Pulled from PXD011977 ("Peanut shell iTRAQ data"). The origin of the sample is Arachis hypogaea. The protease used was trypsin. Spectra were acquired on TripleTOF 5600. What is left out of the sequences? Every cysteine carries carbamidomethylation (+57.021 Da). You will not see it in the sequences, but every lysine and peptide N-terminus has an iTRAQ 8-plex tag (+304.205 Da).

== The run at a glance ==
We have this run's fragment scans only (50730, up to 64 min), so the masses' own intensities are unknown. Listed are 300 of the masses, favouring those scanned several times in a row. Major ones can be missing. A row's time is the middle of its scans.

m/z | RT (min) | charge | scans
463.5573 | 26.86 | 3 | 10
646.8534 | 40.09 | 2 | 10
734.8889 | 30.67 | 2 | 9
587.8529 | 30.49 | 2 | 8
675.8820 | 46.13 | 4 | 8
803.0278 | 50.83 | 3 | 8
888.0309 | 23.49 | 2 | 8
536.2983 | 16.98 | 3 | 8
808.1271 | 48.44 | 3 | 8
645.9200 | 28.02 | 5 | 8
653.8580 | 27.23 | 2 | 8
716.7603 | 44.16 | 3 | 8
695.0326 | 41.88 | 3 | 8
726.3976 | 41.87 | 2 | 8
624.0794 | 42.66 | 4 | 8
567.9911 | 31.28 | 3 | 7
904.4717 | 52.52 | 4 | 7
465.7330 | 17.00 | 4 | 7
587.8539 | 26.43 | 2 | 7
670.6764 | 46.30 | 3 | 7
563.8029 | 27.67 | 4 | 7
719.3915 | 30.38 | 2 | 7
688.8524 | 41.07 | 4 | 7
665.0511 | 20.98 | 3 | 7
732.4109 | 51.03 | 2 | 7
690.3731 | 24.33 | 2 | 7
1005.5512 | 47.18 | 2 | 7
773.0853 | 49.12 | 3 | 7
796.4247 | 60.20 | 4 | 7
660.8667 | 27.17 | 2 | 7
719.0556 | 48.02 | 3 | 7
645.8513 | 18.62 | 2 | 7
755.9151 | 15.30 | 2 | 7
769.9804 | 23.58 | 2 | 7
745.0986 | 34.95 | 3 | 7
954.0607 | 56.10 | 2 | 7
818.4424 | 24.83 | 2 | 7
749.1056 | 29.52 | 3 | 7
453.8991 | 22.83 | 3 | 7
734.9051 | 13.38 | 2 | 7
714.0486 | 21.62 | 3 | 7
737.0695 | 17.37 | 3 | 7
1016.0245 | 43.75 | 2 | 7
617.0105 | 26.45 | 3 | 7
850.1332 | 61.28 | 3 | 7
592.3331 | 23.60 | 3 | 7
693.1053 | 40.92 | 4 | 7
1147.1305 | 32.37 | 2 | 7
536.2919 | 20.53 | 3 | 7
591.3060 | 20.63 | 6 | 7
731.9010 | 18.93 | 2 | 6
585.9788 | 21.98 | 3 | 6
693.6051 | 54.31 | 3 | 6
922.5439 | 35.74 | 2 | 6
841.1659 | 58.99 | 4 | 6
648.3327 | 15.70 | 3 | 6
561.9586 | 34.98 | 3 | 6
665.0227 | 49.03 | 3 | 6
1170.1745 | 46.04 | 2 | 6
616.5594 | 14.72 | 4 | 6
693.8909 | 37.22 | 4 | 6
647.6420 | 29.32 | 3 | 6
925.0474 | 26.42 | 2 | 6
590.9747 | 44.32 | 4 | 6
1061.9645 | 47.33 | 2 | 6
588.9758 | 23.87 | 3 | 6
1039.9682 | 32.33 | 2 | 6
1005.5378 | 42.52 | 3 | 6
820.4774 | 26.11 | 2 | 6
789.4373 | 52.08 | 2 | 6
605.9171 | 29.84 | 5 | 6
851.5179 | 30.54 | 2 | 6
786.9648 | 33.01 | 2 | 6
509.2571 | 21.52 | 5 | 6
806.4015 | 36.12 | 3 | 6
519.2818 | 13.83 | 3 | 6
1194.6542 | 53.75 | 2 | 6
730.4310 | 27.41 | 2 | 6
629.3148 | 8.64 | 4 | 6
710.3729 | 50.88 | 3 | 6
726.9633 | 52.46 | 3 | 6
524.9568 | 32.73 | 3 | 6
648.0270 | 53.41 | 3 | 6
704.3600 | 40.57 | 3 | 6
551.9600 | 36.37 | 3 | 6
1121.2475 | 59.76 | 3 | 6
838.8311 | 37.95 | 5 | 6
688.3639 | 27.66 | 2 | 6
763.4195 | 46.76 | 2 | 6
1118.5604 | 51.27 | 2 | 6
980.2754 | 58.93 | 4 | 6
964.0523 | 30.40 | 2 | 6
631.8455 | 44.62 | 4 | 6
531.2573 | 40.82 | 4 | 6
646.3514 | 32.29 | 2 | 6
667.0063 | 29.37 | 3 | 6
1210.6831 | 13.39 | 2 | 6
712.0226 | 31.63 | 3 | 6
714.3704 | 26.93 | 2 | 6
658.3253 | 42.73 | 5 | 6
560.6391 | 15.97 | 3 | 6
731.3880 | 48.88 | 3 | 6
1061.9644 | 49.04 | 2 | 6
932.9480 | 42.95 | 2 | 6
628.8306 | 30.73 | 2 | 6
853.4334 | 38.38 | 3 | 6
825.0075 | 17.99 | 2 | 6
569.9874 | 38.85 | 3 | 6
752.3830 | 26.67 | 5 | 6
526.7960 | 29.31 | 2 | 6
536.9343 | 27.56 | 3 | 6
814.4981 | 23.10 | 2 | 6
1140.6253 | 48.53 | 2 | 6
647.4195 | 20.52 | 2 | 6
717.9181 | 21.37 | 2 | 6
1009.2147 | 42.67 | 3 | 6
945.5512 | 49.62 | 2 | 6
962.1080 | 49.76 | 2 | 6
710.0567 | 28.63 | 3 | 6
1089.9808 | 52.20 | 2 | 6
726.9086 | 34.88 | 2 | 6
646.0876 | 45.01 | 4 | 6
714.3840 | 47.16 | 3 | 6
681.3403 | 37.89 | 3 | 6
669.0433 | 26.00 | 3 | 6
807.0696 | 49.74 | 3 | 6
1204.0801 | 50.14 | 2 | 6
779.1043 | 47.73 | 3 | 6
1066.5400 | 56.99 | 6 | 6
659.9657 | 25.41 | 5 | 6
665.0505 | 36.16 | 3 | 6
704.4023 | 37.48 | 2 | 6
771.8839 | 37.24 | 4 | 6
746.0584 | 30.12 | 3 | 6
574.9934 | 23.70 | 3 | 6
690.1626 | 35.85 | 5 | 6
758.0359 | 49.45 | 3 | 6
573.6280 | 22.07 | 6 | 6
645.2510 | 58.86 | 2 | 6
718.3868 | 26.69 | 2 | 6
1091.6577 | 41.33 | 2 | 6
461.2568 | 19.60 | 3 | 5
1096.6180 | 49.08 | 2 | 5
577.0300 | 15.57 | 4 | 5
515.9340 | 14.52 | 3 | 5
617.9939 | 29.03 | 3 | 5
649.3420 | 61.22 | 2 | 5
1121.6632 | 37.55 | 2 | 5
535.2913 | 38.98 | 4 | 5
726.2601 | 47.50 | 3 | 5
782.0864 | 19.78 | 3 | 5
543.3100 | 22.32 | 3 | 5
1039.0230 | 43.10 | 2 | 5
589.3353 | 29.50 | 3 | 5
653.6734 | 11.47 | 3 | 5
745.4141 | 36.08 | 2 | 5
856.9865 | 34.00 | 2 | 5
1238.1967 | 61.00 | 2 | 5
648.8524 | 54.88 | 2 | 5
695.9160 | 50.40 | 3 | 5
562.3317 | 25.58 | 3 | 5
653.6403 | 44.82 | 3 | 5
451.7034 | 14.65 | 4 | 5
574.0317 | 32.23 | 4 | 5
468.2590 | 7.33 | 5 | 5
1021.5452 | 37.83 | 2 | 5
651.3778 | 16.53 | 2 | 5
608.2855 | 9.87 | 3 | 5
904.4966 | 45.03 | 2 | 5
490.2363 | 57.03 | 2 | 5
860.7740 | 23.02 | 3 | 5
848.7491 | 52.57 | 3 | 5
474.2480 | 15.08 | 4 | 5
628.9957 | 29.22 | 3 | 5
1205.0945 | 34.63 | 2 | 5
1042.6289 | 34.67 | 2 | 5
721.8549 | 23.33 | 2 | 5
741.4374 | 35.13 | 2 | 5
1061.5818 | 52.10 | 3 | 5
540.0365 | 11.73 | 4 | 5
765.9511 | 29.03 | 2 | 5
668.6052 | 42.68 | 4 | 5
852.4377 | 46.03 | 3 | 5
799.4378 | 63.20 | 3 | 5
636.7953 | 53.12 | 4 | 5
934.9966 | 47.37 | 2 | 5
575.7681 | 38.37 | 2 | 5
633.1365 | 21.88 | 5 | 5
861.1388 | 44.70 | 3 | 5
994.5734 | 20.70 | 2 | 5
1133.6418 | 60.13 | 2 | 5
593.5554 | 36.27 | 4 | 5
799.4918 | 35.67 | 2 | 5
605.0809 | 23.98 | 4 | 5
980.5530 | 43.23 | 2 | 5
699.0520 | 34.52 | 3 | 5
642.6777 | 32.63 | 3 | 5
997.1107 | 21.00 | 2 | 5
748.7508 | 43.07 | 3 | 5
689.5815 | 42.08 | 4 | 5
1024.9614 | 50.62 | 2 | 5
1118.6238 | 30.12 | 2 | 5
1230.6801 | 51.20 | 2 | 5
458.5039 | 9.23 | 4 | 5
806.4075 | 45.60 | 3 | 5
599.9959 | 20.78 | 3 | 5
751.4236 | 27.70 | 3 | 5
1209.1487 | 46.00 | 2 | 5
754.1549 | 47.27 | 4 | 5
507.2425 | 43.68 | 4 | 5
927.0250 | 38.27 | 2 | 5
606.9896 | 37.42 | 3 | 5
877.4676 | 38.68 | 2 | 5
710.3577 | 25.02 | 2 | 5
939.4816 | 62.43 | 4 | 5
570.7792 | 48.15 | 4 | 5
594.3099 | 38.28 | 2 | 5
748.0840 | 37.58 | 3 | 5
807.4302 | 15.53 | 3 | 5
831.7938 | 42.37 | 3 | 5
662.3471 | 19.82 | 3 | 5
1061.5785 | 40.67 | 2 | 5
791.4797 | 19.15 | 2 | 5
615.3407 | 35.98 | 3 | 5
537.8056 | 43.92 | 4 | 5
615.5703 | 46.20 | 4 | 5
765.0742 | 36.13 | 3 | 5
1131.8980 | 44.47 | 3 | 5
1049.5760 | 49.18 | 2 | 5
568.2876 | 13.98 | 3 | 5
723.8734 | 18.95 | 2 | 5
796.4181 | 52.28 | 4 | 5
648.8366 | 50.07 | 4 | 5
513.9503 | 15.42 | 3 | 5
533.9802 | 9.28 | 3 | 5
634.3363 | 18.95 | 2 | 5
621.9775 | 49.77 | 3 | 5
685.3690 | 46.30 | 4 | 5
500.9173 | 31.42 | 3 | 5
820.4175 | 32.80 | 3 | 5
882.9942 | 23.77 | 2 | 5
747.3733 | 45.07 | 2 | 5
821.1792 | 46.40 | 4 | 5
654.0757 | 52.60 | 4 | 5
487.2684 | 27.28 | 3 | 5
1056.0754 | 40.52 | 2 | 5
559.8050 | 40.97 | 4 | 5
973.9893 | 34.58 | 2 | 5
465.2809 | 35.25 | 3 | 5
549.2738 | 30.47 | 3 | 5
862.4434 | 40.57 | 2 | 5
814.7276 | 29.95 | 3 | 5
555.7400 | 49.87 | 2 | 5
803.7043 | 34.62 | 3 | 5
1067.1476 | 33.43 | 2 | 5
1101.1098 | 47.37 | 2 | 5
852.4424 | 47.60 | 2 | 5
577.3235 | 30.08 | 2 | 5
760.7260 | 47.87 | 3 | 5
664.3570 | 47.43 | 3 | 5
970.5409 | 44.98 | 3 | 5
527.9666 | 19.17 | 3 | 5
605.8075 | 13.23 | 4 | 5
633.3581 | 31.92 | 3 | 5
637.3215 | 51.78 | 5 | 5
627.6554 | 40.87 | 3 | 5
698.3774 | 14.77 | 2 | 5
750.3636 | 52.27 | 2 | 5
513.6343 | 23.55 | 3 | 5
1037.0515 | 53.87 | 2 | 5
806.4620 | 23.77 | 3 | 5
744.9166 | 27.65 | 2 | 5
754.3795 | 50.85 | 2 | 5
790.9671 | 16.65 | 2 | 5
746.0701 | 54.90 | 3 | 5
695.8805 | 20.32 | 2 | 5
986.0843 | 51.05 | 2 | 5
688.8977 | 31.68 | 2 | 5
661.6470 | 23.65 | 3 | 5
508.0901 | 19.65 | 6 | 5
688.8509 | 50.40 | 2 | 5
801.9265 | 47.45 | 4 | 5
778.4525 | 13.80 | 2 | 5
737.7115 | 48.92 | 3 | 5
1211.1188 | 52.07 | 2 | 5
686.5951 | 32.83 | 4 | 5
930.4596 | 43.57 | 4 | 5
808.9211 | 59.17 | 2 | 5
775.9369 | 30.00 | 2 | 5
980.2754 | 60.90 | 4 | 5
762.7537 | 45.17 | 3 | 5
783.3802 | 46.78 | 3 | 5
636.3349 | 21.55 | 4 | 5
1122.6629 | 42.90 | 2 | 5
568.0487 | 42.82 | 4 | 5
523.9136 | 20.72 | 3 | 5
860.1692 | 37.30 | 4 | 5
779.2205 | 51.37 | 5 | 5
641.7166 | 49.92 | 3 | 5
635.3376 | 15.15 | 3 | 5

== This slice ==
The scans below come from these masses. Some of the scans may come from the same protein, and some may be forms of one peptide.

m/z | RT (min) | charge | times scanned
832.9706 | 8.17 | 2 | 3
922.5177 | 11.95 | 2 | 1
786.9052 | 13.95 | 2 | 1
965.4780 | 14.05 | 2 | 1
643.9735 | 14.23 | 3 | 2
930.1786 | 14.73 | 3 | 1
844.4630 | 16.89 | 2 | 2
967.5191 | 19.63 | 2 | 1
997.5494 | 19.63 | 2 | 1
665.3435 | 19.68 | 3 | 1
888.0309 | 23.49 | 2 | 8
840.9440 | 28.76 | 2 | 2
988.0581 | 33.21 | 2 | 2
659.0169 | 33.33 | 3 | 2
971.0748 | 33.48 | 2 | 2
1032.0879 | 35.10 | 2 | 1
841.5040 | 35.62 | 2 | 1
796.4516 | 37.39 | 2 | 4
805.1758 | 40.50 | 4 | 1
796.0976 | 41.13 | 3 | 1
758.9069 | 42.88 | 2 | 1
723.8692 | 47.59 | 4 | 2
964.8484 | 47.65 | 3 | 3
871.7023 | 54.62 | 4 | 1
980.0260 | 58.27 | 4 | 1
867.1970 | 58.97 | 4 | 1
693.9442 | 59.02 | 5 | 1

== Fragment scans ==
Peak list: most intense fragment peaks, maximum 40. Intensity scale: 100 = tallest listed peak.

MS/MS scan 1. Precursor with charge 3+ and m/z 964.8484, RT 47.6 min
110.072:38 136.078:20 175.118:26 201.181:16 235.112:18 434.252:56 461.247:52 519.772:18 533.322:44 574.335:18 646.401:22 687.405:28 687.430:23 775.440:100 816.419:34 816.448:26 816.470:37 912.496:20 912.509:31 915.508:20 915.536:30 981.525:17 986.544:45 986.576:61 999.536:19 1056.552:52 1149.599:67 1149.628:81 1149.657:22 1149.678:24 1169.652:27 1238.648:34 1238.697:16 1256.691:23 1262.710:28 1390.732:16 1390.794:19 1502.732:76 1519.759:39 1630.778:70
Proposed peptides:
1. EVIEHSGLSMDQIYAVELIGGATR	near certain, 99%
Source protein: Heat shock 70 kDa protein 17 (Ahy_A04g021571, A0A445DKT8)
Interpreted peaks:
175.118 y1 +R
461.247 y5
574.335 y6 +I
687.405 y7 +L
816.448 y8 +E
915.536 y9 +V
986.576 y10 +A
1149.628 y11 +Y
1262.710 y12 +I
1390.794 y13 +Q
434.252 b1 +E
533.322 b2 +V
646.401 b3 +I
775.440 b4 +E
912.509 b5 +H
999.536 b6 +S
1056.552 b7 +G
1169.652 b8 +L
1256.691 b9 +S
1502.732 b11 +MD
1630.778 b12 +Q
981.525 b6-H2O
519.772 b7-H2O++
1238.648 b9-H2O
110.072 H immonium
136.078 Y immonium

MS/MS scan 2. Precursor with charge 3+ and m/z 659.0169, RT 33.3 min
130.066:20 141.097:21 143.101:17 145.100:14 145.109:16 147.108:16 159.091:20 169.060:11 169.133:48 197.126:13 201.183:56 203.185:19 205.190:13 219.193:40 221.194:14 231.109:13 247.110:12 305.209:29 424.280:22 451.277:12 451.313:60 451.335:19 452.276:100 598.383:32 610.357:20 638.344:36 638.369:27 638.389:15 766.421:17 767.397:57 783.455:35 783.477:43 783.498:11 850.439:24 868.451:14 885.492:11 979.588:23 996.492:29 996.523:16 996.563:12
Proposed peptides:
1. FWETQPVGQFK	near certain, 99%
Source protein: Glycylpeptide N-tetradecanoyltransferase (Ahy_A09g046049, A0A445BNR8)
Interpreted peaks:
451.313 y1 +K
598.383 y2 +F
783.477 y4 +GQ
979.588 y6 +PV
452.276 b1 +F
638.369 b2 +W
767.397 b3 +E
868.451 b4 +T
996.523 b5 +Q
850.439 b4-H2O
424.280 a1
610.357 a2
159.091 W immonium

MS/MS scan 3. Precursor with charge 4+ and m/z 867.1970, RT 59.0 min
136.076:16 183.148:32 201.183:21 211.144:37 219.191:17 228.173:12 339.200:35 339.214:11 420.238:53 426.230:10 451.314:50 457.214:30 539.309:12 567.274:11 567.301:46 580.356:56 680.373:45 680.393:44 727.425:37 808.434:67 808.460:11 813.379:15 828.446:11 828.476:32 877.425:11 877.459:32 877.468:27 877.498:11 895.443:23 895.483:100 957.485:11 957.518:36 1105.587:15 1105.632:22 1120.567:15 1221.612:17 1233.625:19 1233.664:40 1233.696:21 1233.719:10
Proposed peptides:
1. DFLQSPLQPLMDNLEAQTYETFEK	near certain, 99%
Source protein: Protein arginine N-methyltransferase (Ahy_B08g089626, A0A444XYC2)
Interpreted peaks:
451.314 y1 +K
580.356 y2 +E
727.425 y3 +F
828.476 y4 +T
957.518 y5 +E
1120.567 y6 +Y
1221.612 y7 +T
420.238 b1 +D
567.301 b2 +F
680.393 b3 +L
808.460 b4 +Q
895.483 b5 +S
1105.632 b7 +PL
1233.664 b8 +Q
877.468 b5-H2O
539.309 a2
183.148 int(PL-CO)
211.144 int(PL)
339.200 int(PLQ)
426.230 int(LQSP)
680.373 int(PLQPLM)
136.076 Y immonium

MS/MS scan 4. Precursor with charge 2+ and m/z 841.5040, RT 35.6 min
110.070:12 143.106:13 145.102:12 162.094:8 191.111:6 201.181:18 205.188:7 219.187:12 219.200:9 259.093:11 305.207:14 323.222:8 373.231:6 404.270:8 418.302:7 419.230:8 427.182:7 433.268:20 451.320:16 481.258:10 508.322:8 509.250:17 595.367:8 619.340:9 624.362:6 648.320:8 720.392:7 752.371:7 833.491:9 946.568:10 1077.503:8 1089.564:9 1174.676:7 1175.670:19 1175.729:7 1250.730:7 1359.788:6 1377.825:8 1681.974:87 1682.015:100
Proposed peptides:
1. QWTLLIDGK	very likely, 90%
Source protein: Bet v I/Major latex protein domain-containing protein (Ahy_A07g031759, A0A445C4V2)
Interpreted peaks:
451.320 y1 +K
433.268 b1 +Q
619.340 b2 +W
720.392 b3 +T
833.491 b4 +L
946.568 b5 +L
1174.676 b7 +ID
1682.015 p

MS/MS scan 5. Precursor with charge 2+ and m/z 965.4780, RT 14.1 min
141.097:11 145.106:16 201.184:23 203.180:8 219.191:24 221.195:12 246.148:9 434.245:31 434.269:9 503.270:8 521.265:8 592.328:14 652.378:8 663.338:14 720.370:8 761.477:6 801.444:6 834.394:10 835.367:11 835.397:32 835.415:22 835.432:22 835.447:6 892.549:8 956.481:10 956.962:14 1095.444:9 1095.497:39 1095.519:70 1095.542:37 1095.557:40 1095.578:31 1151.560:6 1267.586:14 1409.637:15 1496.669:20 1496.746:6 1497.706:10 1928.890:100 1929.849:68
Proposed peptides:
1. ESAAGDPYTISNMNR	near certain, 99%
Source protein: DCD domain-containing protein (Ahy_B10g106297, A0A444XAE0)
Interpreted peaks:
1267.586 y11
1409.637 y13 +AA
1496.669 y14 +S
434.245 b1 +E
592.328 b3 +SA
720.370 b5 +AG
835.415 b6 +D
1095.519 b8 +PY
503.270 b2-H2O
956.481 p-H2O++
956.962 p-NH3++

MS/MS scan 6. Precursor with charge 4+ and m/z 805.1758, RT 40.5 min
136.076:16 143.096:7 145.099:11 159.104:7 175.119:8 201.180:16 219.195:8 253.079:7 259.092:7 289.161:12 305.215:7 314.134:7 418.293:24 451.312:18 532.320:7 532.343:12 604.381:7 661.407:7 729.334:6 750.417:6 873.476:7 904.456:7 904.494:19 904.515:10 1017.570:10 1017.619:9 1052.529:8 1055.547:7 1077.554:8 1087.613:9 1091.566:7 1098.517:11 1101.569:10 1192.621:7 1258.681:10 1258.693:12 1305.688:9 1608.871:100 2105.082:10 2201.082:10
Proposed peptides:
1. LSVGQDLPPNYGDWLPKPDLDNR	very likely, 90%
Source protein: 4-alpha-glucanotransferase (Ahy_A10g048682, A0A445B5M7)
Interpreted peaks:
175.119 y1 +R
289.161 y2 +N
729.334 y6
1258.693 y8 +PK
1052.529 y15++
2201.082 y16 +P
418.293 b1 +L
604.381 b3 +SV
661.407 b4 +G
904.494 b6 +QD
1017.570 b7 +L
136.076 Y immonium

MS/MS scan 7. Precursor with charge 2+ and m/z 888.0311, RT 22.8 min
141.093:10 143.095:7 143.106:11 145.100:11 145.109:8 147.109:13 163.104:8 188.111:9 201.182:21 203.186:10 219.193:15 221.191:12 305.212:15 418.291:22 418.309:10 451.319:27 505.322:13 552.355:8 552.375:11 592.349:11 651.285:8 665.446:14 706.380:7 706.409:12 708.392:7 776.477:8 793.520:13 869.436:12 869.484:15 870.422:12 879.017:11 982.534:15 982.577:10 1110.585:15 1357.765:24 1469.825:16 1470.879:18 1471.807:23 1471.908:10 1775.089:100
Proposed peptides:
1. LSSNYIQLTK	near certain, 99%
Source protein: Agglutinin (Ahy_B09g099017, A0A444XSM6)
Interpreted peaks:
451.319 y1 +K
552.375 y2 +T
665.446 y3 +L
793.520 y4 +Q
1357.765 y9
418.291 b1 +L
505.322 b2 +S
592.349 b3 +S
706.409 b4 +N
869.484 b5 +Y
982.534 b6 +I
776.477 y4-NH3
879.017 p-H2O++
305.212 intact tag

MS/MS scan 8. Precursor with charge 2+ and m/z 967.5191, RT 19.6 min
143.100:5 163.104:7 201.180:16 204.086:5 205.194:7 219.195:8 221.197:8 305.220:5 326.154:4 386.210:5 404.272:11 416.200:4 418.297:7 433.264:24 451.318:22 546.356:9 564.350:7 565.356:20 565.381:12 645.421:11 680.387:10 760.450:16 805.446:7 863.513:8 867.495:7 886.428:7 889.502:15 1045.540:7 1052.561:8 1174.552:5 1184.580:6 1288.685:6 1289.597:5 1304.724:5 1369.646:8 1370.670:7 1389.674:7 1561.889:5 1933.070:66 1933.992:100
Proposed peptides:
1. QIVDEYMAN[Deamidated]NK	very likely, 90%
Source protein: Calreticulin (Ahy_B03g068215, A0A445A8Z7)
Interpreted peaks:
451.318 y1 +K
565.356 y2 +N
680.387 y3 +N[Deamidated]
1045.540 y6 +YMA
1174.552 y7 +E
1289.597 y8 +D
433.264 b1 +Q
546.356 b2 +I
645.421 b3 +V
760.450 b4 +D
889.502 b5 +E
1052.561 b6 +Y
1369.646 b9 +MAN[Deamidated]
1370.670 y9-H2O

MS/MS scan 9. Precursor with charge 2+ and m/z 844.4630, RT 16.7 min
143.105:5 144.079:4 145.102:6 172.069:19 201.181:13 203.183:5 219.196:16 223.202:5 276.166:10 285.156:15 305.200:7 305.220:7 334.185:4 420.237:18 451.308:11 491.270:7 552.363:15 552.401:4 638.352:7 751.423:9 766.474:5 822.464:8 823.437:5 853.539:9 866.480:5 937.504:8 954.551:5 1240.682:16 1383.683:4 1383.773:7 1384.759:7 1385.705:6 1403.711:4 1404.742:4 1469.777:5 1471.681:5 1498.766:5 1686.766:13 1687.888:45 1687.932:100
Proposed peptides:
1. DAFLANEATK	near certain, 99%
Source protein: Annexin (Ahy_A07g035392, A0A445CDT0)
Interpreted peaks:
451.308 y1 +K
552.363 y2 +T
866.480 y5 +NEA
937.504 y6 +A
420.237 b1 +D
491.270 b2 +A
638.352 b3 +F
751.423 b4 +L
822.464 b5 +A
1687.932 p

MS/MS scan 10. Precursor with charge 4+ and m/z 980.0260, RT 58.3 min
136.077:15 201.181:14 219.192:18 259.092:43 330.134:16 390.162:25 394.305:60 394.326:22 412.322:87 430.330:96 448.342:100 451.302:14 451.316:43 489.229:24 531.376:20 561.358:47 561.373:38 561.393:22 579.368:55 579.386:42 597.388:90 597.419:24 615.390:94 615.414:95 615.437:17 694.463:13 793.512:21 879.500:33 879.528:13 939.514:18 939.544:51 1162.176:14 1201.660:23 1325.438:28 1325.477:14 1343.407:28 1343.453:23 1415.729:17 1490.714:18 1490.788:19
Proposed peptides:
1. LLYVTSSYGSDIPYEVSSSVELNGLPEYVK	toss-up, 60%
Source protein: Agglutinin (Ahy_B09g099017, A0A444XSM6), if the peptide is right
Interpreted peaks:
451.316 y1 +K
939.544 y5
531.376 b2 +LL
793.512 b4 +YV
1490.788 b11
136.077 Y immonium

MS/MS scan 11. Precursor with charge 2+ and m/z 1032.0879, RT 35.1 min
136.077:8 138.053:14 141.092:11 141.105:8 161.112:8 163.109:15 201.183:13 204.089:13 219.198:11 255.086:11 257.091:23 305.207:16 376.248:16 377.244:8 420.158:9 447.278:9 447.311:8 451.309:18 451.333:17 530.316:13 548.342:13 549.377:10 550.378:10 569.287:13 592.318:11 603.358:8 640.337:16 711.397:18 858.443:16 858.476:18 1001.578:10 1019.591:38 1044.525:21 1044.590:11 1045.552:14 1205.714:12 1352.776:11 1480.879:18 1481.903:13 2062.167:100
Proposed peptides:
1. AATYFWPGSEVVK	near certain, 99%
Source protein: Uncharacterized protein (Ahy_A05g023369, A0A445D3G2)
Interpreted peaks:
550.378 y2 +VK
1019.591 y7
1352.776 y9 +FW
376.248 b1 +A
447.278 b2 +A
548.342 b3 +T
711.397 b4 +Y
858.476 b5 +F
1001.578 y7-H2O
530.316 b3-H2O
136.077 Y immonium

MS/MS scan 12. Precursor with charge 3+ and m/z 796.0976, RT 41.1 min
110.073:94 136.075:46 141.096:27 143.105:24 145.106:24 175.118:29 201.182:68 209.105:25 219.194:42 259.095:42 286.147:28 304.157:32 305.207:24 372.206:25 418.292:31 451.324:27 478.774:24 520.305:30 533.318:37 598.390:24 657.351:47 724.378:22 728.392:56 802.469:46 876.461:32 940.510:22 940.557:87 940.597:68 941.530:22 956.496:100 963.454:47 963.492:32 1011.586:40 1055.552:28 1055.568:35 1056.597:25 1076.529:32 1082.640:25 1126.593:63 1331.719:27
Proposed peptides:
1. SQHALDVAALLSTTEELQR	very likely, 90%
Source protein: WEB family protein (Ahy_B03g067580, A0A445A763)
Interpreted peaks:
175.118 y1 +R
963.492 y8
1076.529 y9 +L
1331.719 y12 +AAL
520.305 b2 +SQ
657.351 b3 +H
728.392 b4 +A
956.496 b6 +LD
1055.568 b7 +V
1126.593 b8 +A
286.147 y2-NH3
110.073 H immonium

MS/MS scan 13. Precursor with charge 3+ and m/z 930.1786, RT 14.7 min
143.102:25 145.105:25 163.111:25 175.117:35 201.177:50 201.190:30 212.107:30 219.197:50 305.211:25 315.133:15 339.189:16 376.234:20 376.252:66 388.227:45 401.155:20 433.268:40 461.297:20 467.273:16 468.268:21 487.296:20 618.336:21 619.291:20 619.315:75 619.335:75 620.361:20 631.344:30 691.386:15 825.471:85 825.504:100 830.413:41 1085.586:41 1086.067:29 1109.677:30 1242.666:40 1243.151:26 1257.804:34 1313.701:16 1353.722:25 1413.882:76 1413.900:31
Proposed peptides:
1. AGADPNVSDEDGVKPIQVAAAR	very likely, 90%
Source protein: Serine/threonine-protein kinase BSK1-like TPR repeats domain-containing protein (Ahy_A06g027528, A0A445CNZ8)
Interpreted peaks:
175.117 y1 +R
388.227 y4 +AAA
487.296 y5 +V
825.504 y8 +PIQ
1257.804 y9 +K
1413.882 y11 +GV
1085.586 y18++
376.252 b1 +A
433.268 b2 +G
619.335 b4 +AD
305.211 intact tag

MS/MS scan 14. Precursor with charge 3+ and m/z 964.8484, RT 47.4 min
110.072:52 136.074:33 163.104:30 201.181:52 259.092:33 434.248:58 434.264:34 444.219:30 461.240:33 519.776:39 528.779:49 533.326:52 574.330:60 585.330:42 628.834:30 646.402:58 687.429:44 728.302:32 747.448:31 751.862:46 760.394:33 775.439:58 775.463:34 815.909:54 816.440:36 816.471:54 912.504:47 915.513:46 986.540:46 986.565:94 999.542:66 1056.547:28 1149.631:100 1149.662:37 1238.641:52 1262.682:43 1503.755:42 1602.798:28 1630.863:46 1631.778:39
The same precursor as scan 1 and at about the same time. Recurring here: scan 1's b5, b6, b7, y5, y6, y10, y11 and y12.
Proposed peptides:
1. EVIEHSGLSMDQIYAVELIGGATR	near certain, 99%
Source protein: Heat shock 70 kDa protein 17 (Ahy_A04g021571, A0A445DKT8)
Interpreted peaks:
461.240 y5
574.330 y6 +I
816.471 y8 +EL
915.513 y9 +V
986.565 y10 +A
1149.631 y11 +Y
1262.682 y12 +I
434.248 b1 +E
533.326 b2 +V
646.402 b3 +I
775.439 b4 +E
912.504 b5 +H
999.542 b6 +S
1056.547 b7 +G
528.779 b7++
585.330 b8++ +L
628.834 b9++ +S
751.862 b11++ +MD
815.909 b12++ +Q
444.219 y5-NH3
519.776 b7-H2O++
1238.641 b9-H2O
747.448 a4
110.072 H immonium
136.074 Y immonium

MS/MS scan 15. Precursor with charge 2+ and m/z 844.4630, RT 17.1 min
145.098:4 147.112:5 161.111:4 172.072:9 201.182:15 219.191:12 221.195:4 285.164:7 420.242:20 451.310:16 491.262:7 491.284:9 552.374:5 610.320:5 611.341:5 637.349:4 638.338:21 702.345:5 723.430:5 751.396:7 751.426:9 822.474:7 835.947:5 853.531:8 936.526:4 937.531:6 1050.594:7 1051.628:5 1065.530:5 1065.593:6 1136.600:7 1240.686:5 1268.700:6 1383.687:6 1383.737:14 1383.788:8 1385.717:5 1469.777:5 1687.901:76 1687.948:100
Same precursor as scan 9 and at about the same time. The peaks in common include scan 9's b1, b3, b4, b5, y1 and y2.
Proposed peptides:
1. DAFLANEATK	near certain, 99%
Source protein: Annexin (Ahy_A07g035392, A0A445CDT0)
Interpreted peaks:
451.310 y1 +K
552.374 y2 +T
937.531 y6
1050.594 y7 +L
1268.700 y9 +AF
420.242 b1 +D
491.284 b2 +A
638.338 b3 +F
751.426 b4 +L
822.474 b5 +A
936.526 b6 +N
1136.600 b8 +EA
835.947 p-NH3++
1687.948 p

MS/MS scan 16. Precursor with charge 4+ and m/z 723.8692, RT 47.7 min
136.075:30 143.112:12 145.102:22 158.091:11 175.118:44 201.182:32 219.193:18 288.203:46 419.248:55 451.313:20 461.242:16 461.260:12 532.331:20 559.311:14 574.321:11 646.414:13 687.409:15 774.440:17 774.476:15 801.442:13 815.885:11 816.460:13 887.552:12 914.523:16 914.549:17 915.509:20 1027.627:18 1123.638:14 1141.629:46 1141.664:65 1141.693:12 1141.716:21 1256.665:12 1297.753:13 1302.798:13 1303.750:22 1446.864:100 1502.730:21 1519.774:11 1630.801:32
Same neutral mass as scan 1, in a different charge state and at about the same time. Shared peaks include scan 1's b9, b11, b12, y1, y5, y6, y7 and y8.
Proposed peptides:
1. EVIEHSGLSMDQIYAVELIGGATR	very likely, 90%
Source protein: Heat shock 70 kDa protein 17 (Ahy_A04g021571, A0A445DKT8)
Interpreted peaks:
175.118 y1 +R
461.242 y5
574.321 y6 +I
687.409 y7 +L
816.460 y8 +E
915.509 y9 +V
646.414 b3 +EVI
1256.665 b9
1502.730 b11 +MD
1630.801 b12 +Q
815.885 b12++
158.091 y1-NH3
136.075 Y immonium

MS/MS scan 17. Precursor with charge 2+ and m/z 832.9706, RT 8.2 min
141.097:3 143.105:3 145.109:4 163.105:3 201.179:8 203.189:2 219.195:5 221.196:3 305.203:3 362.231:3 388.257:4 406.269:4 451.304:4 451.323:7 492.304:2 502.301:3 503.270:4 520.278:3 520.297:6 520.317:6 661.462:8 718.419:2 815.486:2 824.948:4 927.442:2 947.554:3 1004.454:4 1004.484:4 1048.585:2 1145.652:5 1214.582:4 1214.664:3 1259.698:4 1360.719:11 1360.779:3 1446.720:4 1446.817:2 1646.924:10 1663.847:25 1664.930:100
Proposed peptides:
1. TNPTN[Deamidated]GNPLK	very likely, 90%
2. TNPTNGN[Deamidated]PLK	long shot, 5%
Source protein: Agglutinin (Ahy_B09g099017, A0A444XSM6)
Interpreted peaks (best match):
451.323 y1 +K
661.462 y3 +PL
947.554 y6 +N[Deamidated]GN
1048.585 y7 +T
1145.652 y8 +P
1259.698 y9 +N
406.269 b1 +T
520.297 b2 +N
718.419 b4 +PT
1004.484 b7 +N[Deamidated]GN
815.486 y5-NH3
502.301 b2-H2O
503.270 b2-NH3
492.304 a2

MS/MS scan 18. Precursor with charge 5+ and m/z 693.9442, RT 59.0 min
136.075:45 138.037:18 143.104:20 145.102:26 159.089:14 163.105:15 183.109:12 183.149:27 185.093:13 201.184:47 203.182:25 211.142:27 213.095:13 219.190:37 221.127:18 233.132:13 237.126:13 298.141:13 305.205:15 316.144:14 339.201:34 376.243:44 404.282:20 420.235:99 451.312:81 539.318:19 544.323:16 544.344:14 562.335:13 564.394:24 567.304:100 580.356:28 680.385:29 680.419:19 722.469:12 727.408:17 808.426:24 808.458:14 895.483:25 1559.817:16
The same neutral mass as scan 3, at another charge and at about the same time. Shared peaks include scan 3's b1, b2, b3, b4, b5, y1 and y2.
Proposed peptides:
1. DFLQSPLQPLMDNLEAQTYETFEK	very likely, 90%
Source protein: Protein arginine N-methyltransferase (Ahy_B08g089626, A0A444XYC2)
Interpreted peaks:
451.312 y1 +K
580.356 y2 +E
420.235 b1 +D
567.304 b2 +F
680.385 b3 +L
808.458 b4 +Q
895.483 b5 +S
562.335 y2-H2O
539.318 a2
183.149 int(PL-CO)
211.142 int(PL)
339.201 int(PLQ)
136.075 Y immonium

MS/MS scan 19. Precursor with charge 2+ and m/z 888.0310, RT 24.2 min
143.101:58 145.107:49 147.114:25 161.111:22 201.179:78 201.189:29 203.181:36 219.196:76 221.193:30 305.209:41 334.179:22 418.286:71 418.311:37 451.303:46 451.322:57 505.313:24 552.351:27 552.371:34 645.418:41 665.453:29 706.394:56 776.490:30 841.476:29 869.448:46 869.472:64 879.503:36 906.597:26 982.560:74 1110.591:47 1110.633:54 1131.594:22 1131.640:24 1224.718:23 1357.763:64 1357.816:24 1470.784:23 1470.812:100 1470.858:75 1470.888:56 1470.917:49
The same precursor as scan 7. Shared peaks include scan 7's b4, b5, y1, y2, y3 and y9.
Proposed peptides:
1. LSSNYIQLTK	near certain, 99%
Source protein: Agglutinin (Ahy_B09g099017, A0A444XSM6)
Interpreted peaks:
451.322 y1 +K
552.371 y2 +T
665.453 y3 +L
906.597 y5 +IQ
1357.763 y9
706.394 b4
869.472 b5 +Y
982.560 b6 +I
1110.591 b7 +Q
776.490 y4-NH3
841.476 a5
879.503 p-NH3++

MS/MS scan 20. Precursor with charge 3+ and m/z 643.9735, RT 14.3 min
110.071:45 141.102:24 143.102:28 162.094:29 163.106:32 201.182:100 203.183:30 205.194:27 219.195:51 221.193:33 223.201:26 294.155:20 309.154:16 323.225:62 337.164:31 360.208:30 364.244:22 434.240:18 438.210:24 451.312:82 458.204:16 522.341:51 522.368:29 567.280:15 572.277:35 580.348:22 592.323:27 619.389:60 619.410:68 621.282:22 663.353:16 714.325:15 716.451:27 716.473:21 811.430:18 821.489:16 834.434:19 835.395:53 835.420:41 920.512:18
Proposed peptides:
1. ESAAGDPYTISNMNR	very likely, 90%
Source protein: DCD domain-containing protein (Ahy_B10g106297, A0A444XAE0)
Interpreted peaks:
621.282 y5
592.323 b3 +ESA
663.353 b4 +A
835.420 b6 +GD

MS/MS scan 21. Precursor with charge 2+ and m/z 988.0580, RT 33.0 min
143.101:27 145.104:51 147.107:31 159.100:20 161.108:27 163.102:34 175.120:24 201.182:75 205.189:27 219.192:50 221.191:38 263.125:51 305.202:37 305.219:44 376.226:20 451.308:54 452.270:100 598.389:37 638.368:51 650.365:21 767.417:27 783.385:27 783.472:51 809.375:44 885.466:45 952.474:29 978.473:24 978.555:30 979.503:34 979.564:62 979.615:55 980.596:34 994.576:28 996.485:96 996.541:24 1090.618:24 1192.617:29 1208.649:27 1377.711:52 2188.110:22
Same neutral mass as scan 2, in a different charge state and at about the same time. Recurring here: that scan's b2, y2 and y4.
Proposed peptides:
1. FWETQPVGQFK	very likely, 90%
Source protein: Glycylpeptide N-tetradecanoyltransferase (Ahy_A09g046049, A0A445BNR8)
Interpreted peaks:
598.389 y2 +FK
783.472 y4 +GQ
638.368 b2 +FW
767.417 b3 +E
1192.617 b7
1377.711 b9 +GQ
1090.618 y7-NH3
979.503 b5-NH3

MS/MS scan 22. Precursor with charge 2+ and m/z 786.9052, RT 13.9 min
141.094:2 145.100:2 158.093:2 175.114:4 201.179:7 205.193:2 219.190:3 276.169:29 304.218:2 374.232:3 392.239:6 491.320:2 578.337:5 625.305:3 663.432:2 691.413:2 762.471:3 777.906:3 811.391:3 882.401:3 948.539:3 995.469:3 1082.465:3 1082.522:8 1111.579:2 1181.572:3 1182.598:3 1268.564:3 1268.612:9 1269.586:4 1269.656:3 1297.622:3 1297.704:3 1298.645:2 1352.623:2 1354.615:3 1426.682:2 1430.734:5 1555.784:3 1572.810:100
Proposed peptides:
1. SVSIAGEYADTR	near certain, 99%
Source protein: Protein EXORDIUM-like (Ahy_B09g097663, A0A444XQ16)
Interpreted peaks:
276.169 y2 +TR
625.305 y5 +YAD
882.401 y8 +AGE
995.469 y9 +I
1082.522 y10 +S
1181.572 y11 +V
392.239 b1 +S
491.320 b2 +V
578.337 b3 +S
762.471 b5 +IA
948.539 b7 +GE
1111.579 b8 +Y
158.093 y1-NH3
777.906 p-H2O++

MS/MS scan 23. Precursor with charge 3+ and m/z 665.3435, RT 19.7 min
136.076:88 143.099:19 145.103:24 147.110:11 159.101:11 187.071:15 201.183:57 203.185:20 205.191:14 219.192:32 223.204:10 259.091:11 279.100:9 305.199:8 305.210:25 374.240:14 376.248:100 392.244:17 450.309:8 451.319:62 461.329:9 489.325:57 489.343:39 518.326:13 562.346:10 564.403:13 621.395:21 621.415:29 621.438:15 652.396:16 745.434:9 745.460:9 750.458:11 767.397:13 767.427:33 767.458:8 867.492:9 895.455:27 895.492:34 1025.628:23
Proposed peptides:
1. AIYDQYGEEGLK	near certain, 99%
Source protein: J domain-containing protein (Ahy_A08g039856, A0A445BXJ2)
Interpreted peaks:
451.319 y1 +K
564.403 y2 +L
621.415 y3 +G
750.458 y4 +E
376.248 b1 +A
489.325 b2 +I
652.396 b3 +Y
767.427 b4 +D
895.492 b5 +Q
867.492 a5
187.071 int(GE)
259.091 int(EE)
136.076 Y immonium
305.210 intact tag

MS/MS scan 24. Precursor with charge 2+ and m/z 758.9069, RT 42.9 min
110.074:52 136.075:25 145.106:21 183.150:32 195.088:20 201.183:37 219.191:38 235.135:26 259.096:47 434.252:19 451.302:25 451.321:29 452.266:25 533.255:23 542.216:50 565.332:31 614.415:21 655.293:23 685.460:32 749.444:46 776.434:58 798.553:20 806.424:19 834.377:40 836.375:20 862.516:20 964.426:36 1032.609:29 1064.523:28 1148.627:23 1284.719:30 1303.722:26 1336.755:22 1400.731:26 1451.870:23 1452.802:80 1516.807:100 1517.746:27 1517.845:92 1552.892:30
Proposed peptides:
1. M[Oxidation]LLAILGHDDV	near certain, 99%
Source protein: Annexin (Ahy_A07g035392, A0A445CDT0)
Interpreted peaks:
542.216 y5
655.293 y6 +L
565.332 b2 +M[Oxidation]L
749.444 b4 +LA
862.516 b5 +I
1284.719 b9
614.415 b3-CH4SO
110.074 H immonium

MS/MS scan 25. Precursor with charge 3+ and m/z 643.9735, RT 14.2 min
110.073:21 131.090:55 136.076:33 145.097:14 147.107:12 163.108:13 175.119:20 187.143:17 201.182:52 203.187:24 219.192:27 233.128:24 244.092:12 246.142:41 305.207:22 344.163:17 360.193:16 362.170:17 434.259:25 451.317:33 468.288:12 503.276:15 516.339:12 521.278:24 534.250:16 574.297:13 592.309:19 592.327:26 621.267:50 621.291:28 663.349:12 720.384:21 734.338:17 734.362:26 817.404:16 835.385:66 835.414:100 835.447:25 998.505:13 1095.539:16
Same precursor as scan 20 and at about the same time. Shared peaks include that scan's b3, b4, b6 and y5.
Proposed peptides:
1. ESAAGDPYTISNMNR	near certain, 99%
Source protein: DCD domain-containing protein (Ahy_B10g106297, A0A444XAE0)
Interpreted peaks:
175.119 y1 +R
534.250 y4 +NMN
621.267 y5 +S
734.362 y6 +I
434.259 b1 +E
521.278 b2 +S
592.327 b3 +A
663.349 b4 +A
720.384 b5 +G
835.414 b6 +D
1095.539 b8 +PY
503.276 b2-H2O
817.404 b6-H2O
244.092 int(AGD)
344.163 int(PYT-H2O)
362.170 int(PYT)
136.076 Y immonium

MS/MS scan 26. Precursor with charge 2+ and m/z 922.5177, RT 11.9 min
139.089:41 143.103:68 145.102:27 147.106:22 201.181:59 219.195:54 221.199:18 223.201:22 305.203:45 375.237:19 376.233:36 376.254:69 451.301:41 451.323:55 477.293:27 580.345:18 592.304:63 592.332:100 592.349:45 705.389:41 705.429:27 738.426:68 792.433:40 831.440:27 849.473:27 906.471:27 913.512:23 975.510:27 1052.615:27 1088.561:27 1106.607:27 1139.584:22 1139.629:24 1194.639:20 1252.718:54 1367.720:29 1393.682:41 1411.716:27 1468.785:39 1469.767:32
Proposed peptides:
1. ATDLSGGSISAEK	near certain, 99%
Source protein: Methyltransferase (Ahy_A07g034760, A0A445CCX5)
Interpreted peaks:
451.323 y1 +K
738.426 y4 +SAE
1052.615 y8
1139.629 y9 +S
1252.718 y10 +L
1367.720 y11 +D
1468.785 y12 +T
376.254 b1 +A
477.293 b2 +T
592.332 b3 +D
792.433 b5 +LS
849.473 b6 +G
906.471 b7 +G
1106.607 b9 +SI
831.440 b6-H2O
975.510 b8-H2O
913.512 p-H2O++

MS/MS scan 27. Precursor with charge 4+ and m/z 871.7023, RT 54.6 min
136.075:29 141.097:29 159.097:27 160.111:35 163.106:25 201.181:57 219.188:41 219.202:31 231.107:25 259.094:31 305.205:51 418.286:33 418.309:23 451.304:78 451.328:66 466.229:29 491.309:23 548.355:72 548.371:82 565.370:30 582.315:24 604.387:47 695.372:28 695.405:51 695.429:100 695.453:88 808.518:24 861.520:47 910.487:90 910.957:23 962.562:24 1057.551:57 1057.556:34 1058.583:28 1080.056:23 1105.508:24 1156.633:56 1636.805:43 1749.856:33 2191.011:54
Proposed peptides:
1. NYLSQFVVAPDFDENDVEHWLLPK	very likely, 90%
Source protein: Glycylpeptide N-tetradecanoyltransferase (Ahy_A09g046049, A0A445BNR8)
Interpreted peaks:
548.371 y2 +PK
582.315 b2 +NY
695.405 b3 +L
910.487 b5 +SQ
1057.556 b6 +F
1156.633 b7 +V
136.075 Y immonium

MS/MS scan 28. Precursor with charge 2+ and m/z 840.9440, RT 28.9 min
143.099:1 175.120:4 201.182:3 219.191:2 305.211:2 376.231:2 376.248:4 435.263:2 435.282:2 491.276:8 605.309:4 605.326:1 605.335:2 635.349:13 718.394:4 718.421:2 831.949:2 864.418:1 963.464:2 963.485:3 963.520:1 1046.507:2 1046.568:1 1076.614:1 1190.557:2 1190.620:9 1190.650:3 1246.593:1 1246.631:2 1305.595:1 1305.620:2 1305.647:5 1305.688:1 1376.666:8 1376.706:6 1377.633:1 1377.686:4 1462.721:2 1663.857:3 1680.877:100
Proposed peptides:
1. ADNIVNDAEFIR	near certain, 99%
Source protein: AB hydrolase-1 domain-containing protein (Ahy_B04g072242, A0A444ZMU5)
Interpreted peaks:
175.120 y1 +R
435.263 y3 +FI
635.349 y5 +AE
864.418 y7 +ND
963.485 y8 +V
1190.620 y10 +NI
1305.647 y11 +D
376.248 b1 +A
491.276 b2 +D
605.326 b3 +N
718.394 b4 +I
1246.631 b9
1376.666 b10-NH3
831.949 p-H2O++
1680.877 p
305.211 intact tag

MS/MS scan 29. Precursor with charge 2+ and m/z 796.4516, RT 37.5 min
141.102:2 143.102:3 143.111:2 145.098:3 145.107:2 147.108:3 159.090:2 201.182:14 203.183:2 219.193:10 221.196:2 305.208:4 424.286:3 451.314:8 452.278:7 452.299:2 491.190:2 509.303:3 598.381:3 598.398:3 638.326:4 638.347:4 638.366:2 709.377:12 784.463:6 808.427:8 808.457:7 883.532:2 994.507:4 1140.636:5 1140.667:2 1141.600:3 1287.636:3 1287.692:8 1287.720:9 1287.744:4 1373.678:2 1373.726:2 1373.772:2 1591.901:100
Proposed peptides:
1. FGEAVWFK	near certain, 99%
Source protein: Chlorophyll a-b binding protein, chloroplastic (Ahy_A05g021819, A0A445CYP2)
Interpreted peaks:
451.314 y1 +K
598.381 y2 +F
784.463 y3 +W
883.532 y4 +V
1140.636 y7 +GEA
452.278 b1 +F
509.303 b2 +G
638.347 b3 +E
709.377 b4 +A
808.457 b5 +V
1141.600 b7 +WF
424.286 a1
1591.901 p
159.090 W immonium

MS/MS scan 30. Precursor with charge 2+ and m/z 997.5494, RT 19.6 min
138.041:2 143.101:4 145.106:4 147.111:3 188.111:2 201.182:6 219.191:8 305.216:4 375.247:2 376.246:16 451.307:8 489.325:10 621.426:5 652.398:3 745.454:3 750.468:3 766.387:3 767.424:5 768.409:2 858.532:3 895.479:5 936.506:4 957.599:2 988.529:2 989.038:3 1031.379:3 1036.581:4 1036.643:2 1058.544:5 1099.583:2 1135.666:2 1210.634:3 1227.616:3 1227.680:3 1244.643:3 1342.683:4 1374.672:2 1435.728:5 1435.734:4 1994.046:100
The same neutral mass as scan 23, at another charge and at about the same time. Recurring here: scan 23's b1, b2, b3, b4, b5, y3 and y4.
Proposed peptides:
1. AIYDQYGEEGLK	near certain, 99%
Source protein: J domain-containing protein (Ahy_A08g039856, A0A445BXJ2)
Interpreted peaks:
621.426 y3 +GLK
750.468 y4 +E
1099.583 y7 +YGE
1342.683 y9 +DQ
376.246 b1 +A
489.325 b2 +I
652.398 b3 +Y
767.424 b4 +D
895.479 b5 +Q
1058.544 b6 +Y
1210.634 y8-NH3
988.529 p-H2O++
989.038 p-NH3++

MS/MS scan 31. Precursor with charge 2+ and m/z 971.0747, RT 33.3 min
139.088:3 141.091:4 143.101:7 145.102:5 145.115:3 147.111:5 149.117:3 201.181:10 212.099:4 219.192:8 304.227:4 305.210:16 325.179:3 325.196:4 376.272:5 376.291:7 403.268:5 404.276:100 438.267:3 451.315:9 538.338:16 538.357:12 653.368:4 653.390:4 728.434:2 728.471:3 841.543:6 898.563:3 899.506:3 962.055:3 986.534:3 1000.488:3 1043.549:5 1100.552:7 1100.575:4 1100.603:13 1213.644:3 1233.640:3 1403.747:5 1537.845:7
Proposed peptides:
1. VPNLIGGSFVDSK	near certain, 99%
Source protein: methylmalonate-semialdehyde dehydrogenase (CoA acylating) (Ahy_B03g063331, A0A444ZX37)
Interpreted peaks:
451.315 y1 +K
538.357 y2 +S
653.368 y3 +D
899.506 y5 +FV
986.534 y6 +S
1043.549 y7 +G
1100.575 y8 +G
1213.644 y9 +I
1537.845 y12 +PNL
404.276 b1 +V
728.471 b4 +PNL
841.543 b5 +I
898.563 b6 +G
1403.747 b11
376.291 a1
962.055 p-H2O++
212.099 int(PN)
438.267 int(PNLI)
305.210 intact tag

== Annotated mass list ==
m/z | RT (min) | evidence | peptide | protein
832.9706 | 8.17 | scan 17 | TNPTN[Deamidated]GNPLK (site uncertain) | Agglutinin (A0A444XSM6)
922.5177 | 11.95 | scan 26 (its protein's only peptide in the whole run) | ATDLSGGSISAEK | Methyltransferase (A0A445CCX5) (rests on one peptide)
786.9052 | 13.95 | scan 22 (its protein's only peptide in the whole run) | SVSIAGEYADTR | Protein EXORDIUM-like (A0A444XQ16) (rests on one peptide)
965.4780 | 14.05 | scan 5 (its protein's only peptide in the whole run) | ESAAGDPYTISNMNR | DCD domain-containing protein (A0A444XAE0) (rests on one peptide)
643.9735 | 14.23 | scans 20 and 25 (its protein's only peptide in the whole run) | ESAAGDPYTISNMNR | DCD domain-containing protein (A0A444XAE0) (rests on one peptide)
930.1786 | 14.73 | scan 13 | AGADPNVSDEDGVKPIQVAAAR | Serine/threonine-protein kinase BSK1-like TPR repeats domain-containing protein (A0A445CNZ8)
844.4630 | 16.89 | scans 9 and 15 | DAFLANEATK | Annexin (A0A445CDT0)
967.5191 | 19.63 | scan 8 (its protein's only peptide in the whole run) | QIVDEYMAN[Deamidated]NK | Calreticulin (A0A445A8Z7) (rests on one peptide)
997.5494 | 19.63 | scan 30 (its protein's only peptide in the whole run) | AIYDQYGEEGLK | J domain-containing protein (A0A445BXJ2) (rests on one peptide)
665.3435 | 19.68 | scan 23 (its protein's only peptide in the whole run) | AIYDQYGEEGLK | J domain-containing protein (A0A445BXJ2) (rests on one peptide)
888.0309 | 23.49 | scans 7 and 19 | LSSNYIQLTK | Agglutinin (A0A444XSM6)
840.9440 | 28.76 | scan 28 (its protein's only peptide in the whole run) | ADNIVNDAEFIR | AB hydrolase-1 domain-containing protein (A0A444ZMU5) (rests on one peptide)
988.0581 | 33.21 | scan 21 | FWETQPVGQFK | Glycylpeptide N-tetradecanoyltransferase (A0A445BNR8)
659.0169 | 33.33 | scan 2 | FWETQPVGQFK | Glycylpeptide N-tetradecanoyltransferase (A0A445BNR8)
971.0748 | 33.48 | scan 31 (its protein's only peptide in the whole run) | VPNLIGGSFVDSK | methylmalonate-semialdehyde dehydrogenase (CoA acylating) (A0A444ZX37) (rests on one peptide)
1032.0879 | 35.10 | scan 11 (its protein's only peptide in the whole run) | AATYFWPGSEVVK | Uncharacterized protein (A0A445D3G2) (rests on one peptide)
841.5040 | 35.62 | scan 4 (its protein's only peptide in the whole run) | QWTLLIDGK | Bet v I/Major latex protein domain-containing protein (A0A445C4V2) (rests on one peptide)
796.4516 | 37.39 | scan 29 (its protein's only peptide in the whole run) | FGEAVWFK | Chlorophyll a-b binding protein, chloroplastic (A0A445CYP2) (rests on one peptide)
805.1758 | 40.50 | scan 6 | LSVGQDLPPNYGDWLPKPDLDNR | 4-alpha-glucanotransferase (A0A445B5M7)
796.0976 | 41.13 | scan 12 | SQHALDVAALLSTTEELQR | WEB family protein (A0A445A763)
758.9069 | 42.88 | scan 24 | M[Oxidation]LLAILGHDDV | Annexin (A0A445CDT0)
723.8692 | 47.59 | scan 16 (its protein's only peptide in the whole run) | EVIEHSGLSMDQIYAVELIGGATR | Heat shock 70 kDa protein 17 (A0A445DKT8) (rests on one peptide)
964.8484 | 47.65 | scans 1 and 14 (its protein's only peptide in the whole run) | EVIEHSGLSMDQIYAVELIGGATR | Heat shock 70 kDa protein 17 (A0A445DKT8) (rests on one peptide)
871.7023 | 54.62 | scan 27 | NYLSQFVVAPDFDENDVEHWLLPK | Glycylpeptide N-tetradecanoyltransferase (A0A445BNR8)
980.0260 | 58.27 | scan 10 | LLYVTSSYGSDIPYEVSSSVELNGLPEYVK (uncertain) | Agglutinin (A0A444XSM6), if the peptide is right
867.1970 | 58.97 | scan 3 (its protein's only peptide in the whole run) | DFLQSPLQPLMDNLEAQTYETFEK | Protein arginine N-methyltransferase (A0A444XYC2) (rests on one peptide)
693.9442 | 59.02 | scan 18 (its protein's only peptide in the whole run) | DFLQSPLQPLMDNLEAQTYETFEK | Protein arginine N-methyltransferase (A0A444XYC2) (rests on one peptide)

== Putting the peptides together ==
- Scans 2, 21 and 27: 2 peptides of Glycylpeptide N-tetradecanoyltransferase (Ahy_A09g046049, A0A445BNR8). These scans cover residues 64-74 and 305-328 of its 448 residues.
- Scans 7, 17 and 19: 2 peptides of Agglutinin (Ahy_B09g099017, A0A444XSM6). These scans cover residues 53-72 of its 302 residues. Scan 10 may belong here too.
- Scans 9, 15 and 24: 2 peptides of Annexin (Ahy_A07g035392, A0A445CDT0). These scans cover residues 88-97 and 360-370 of its 370 residues.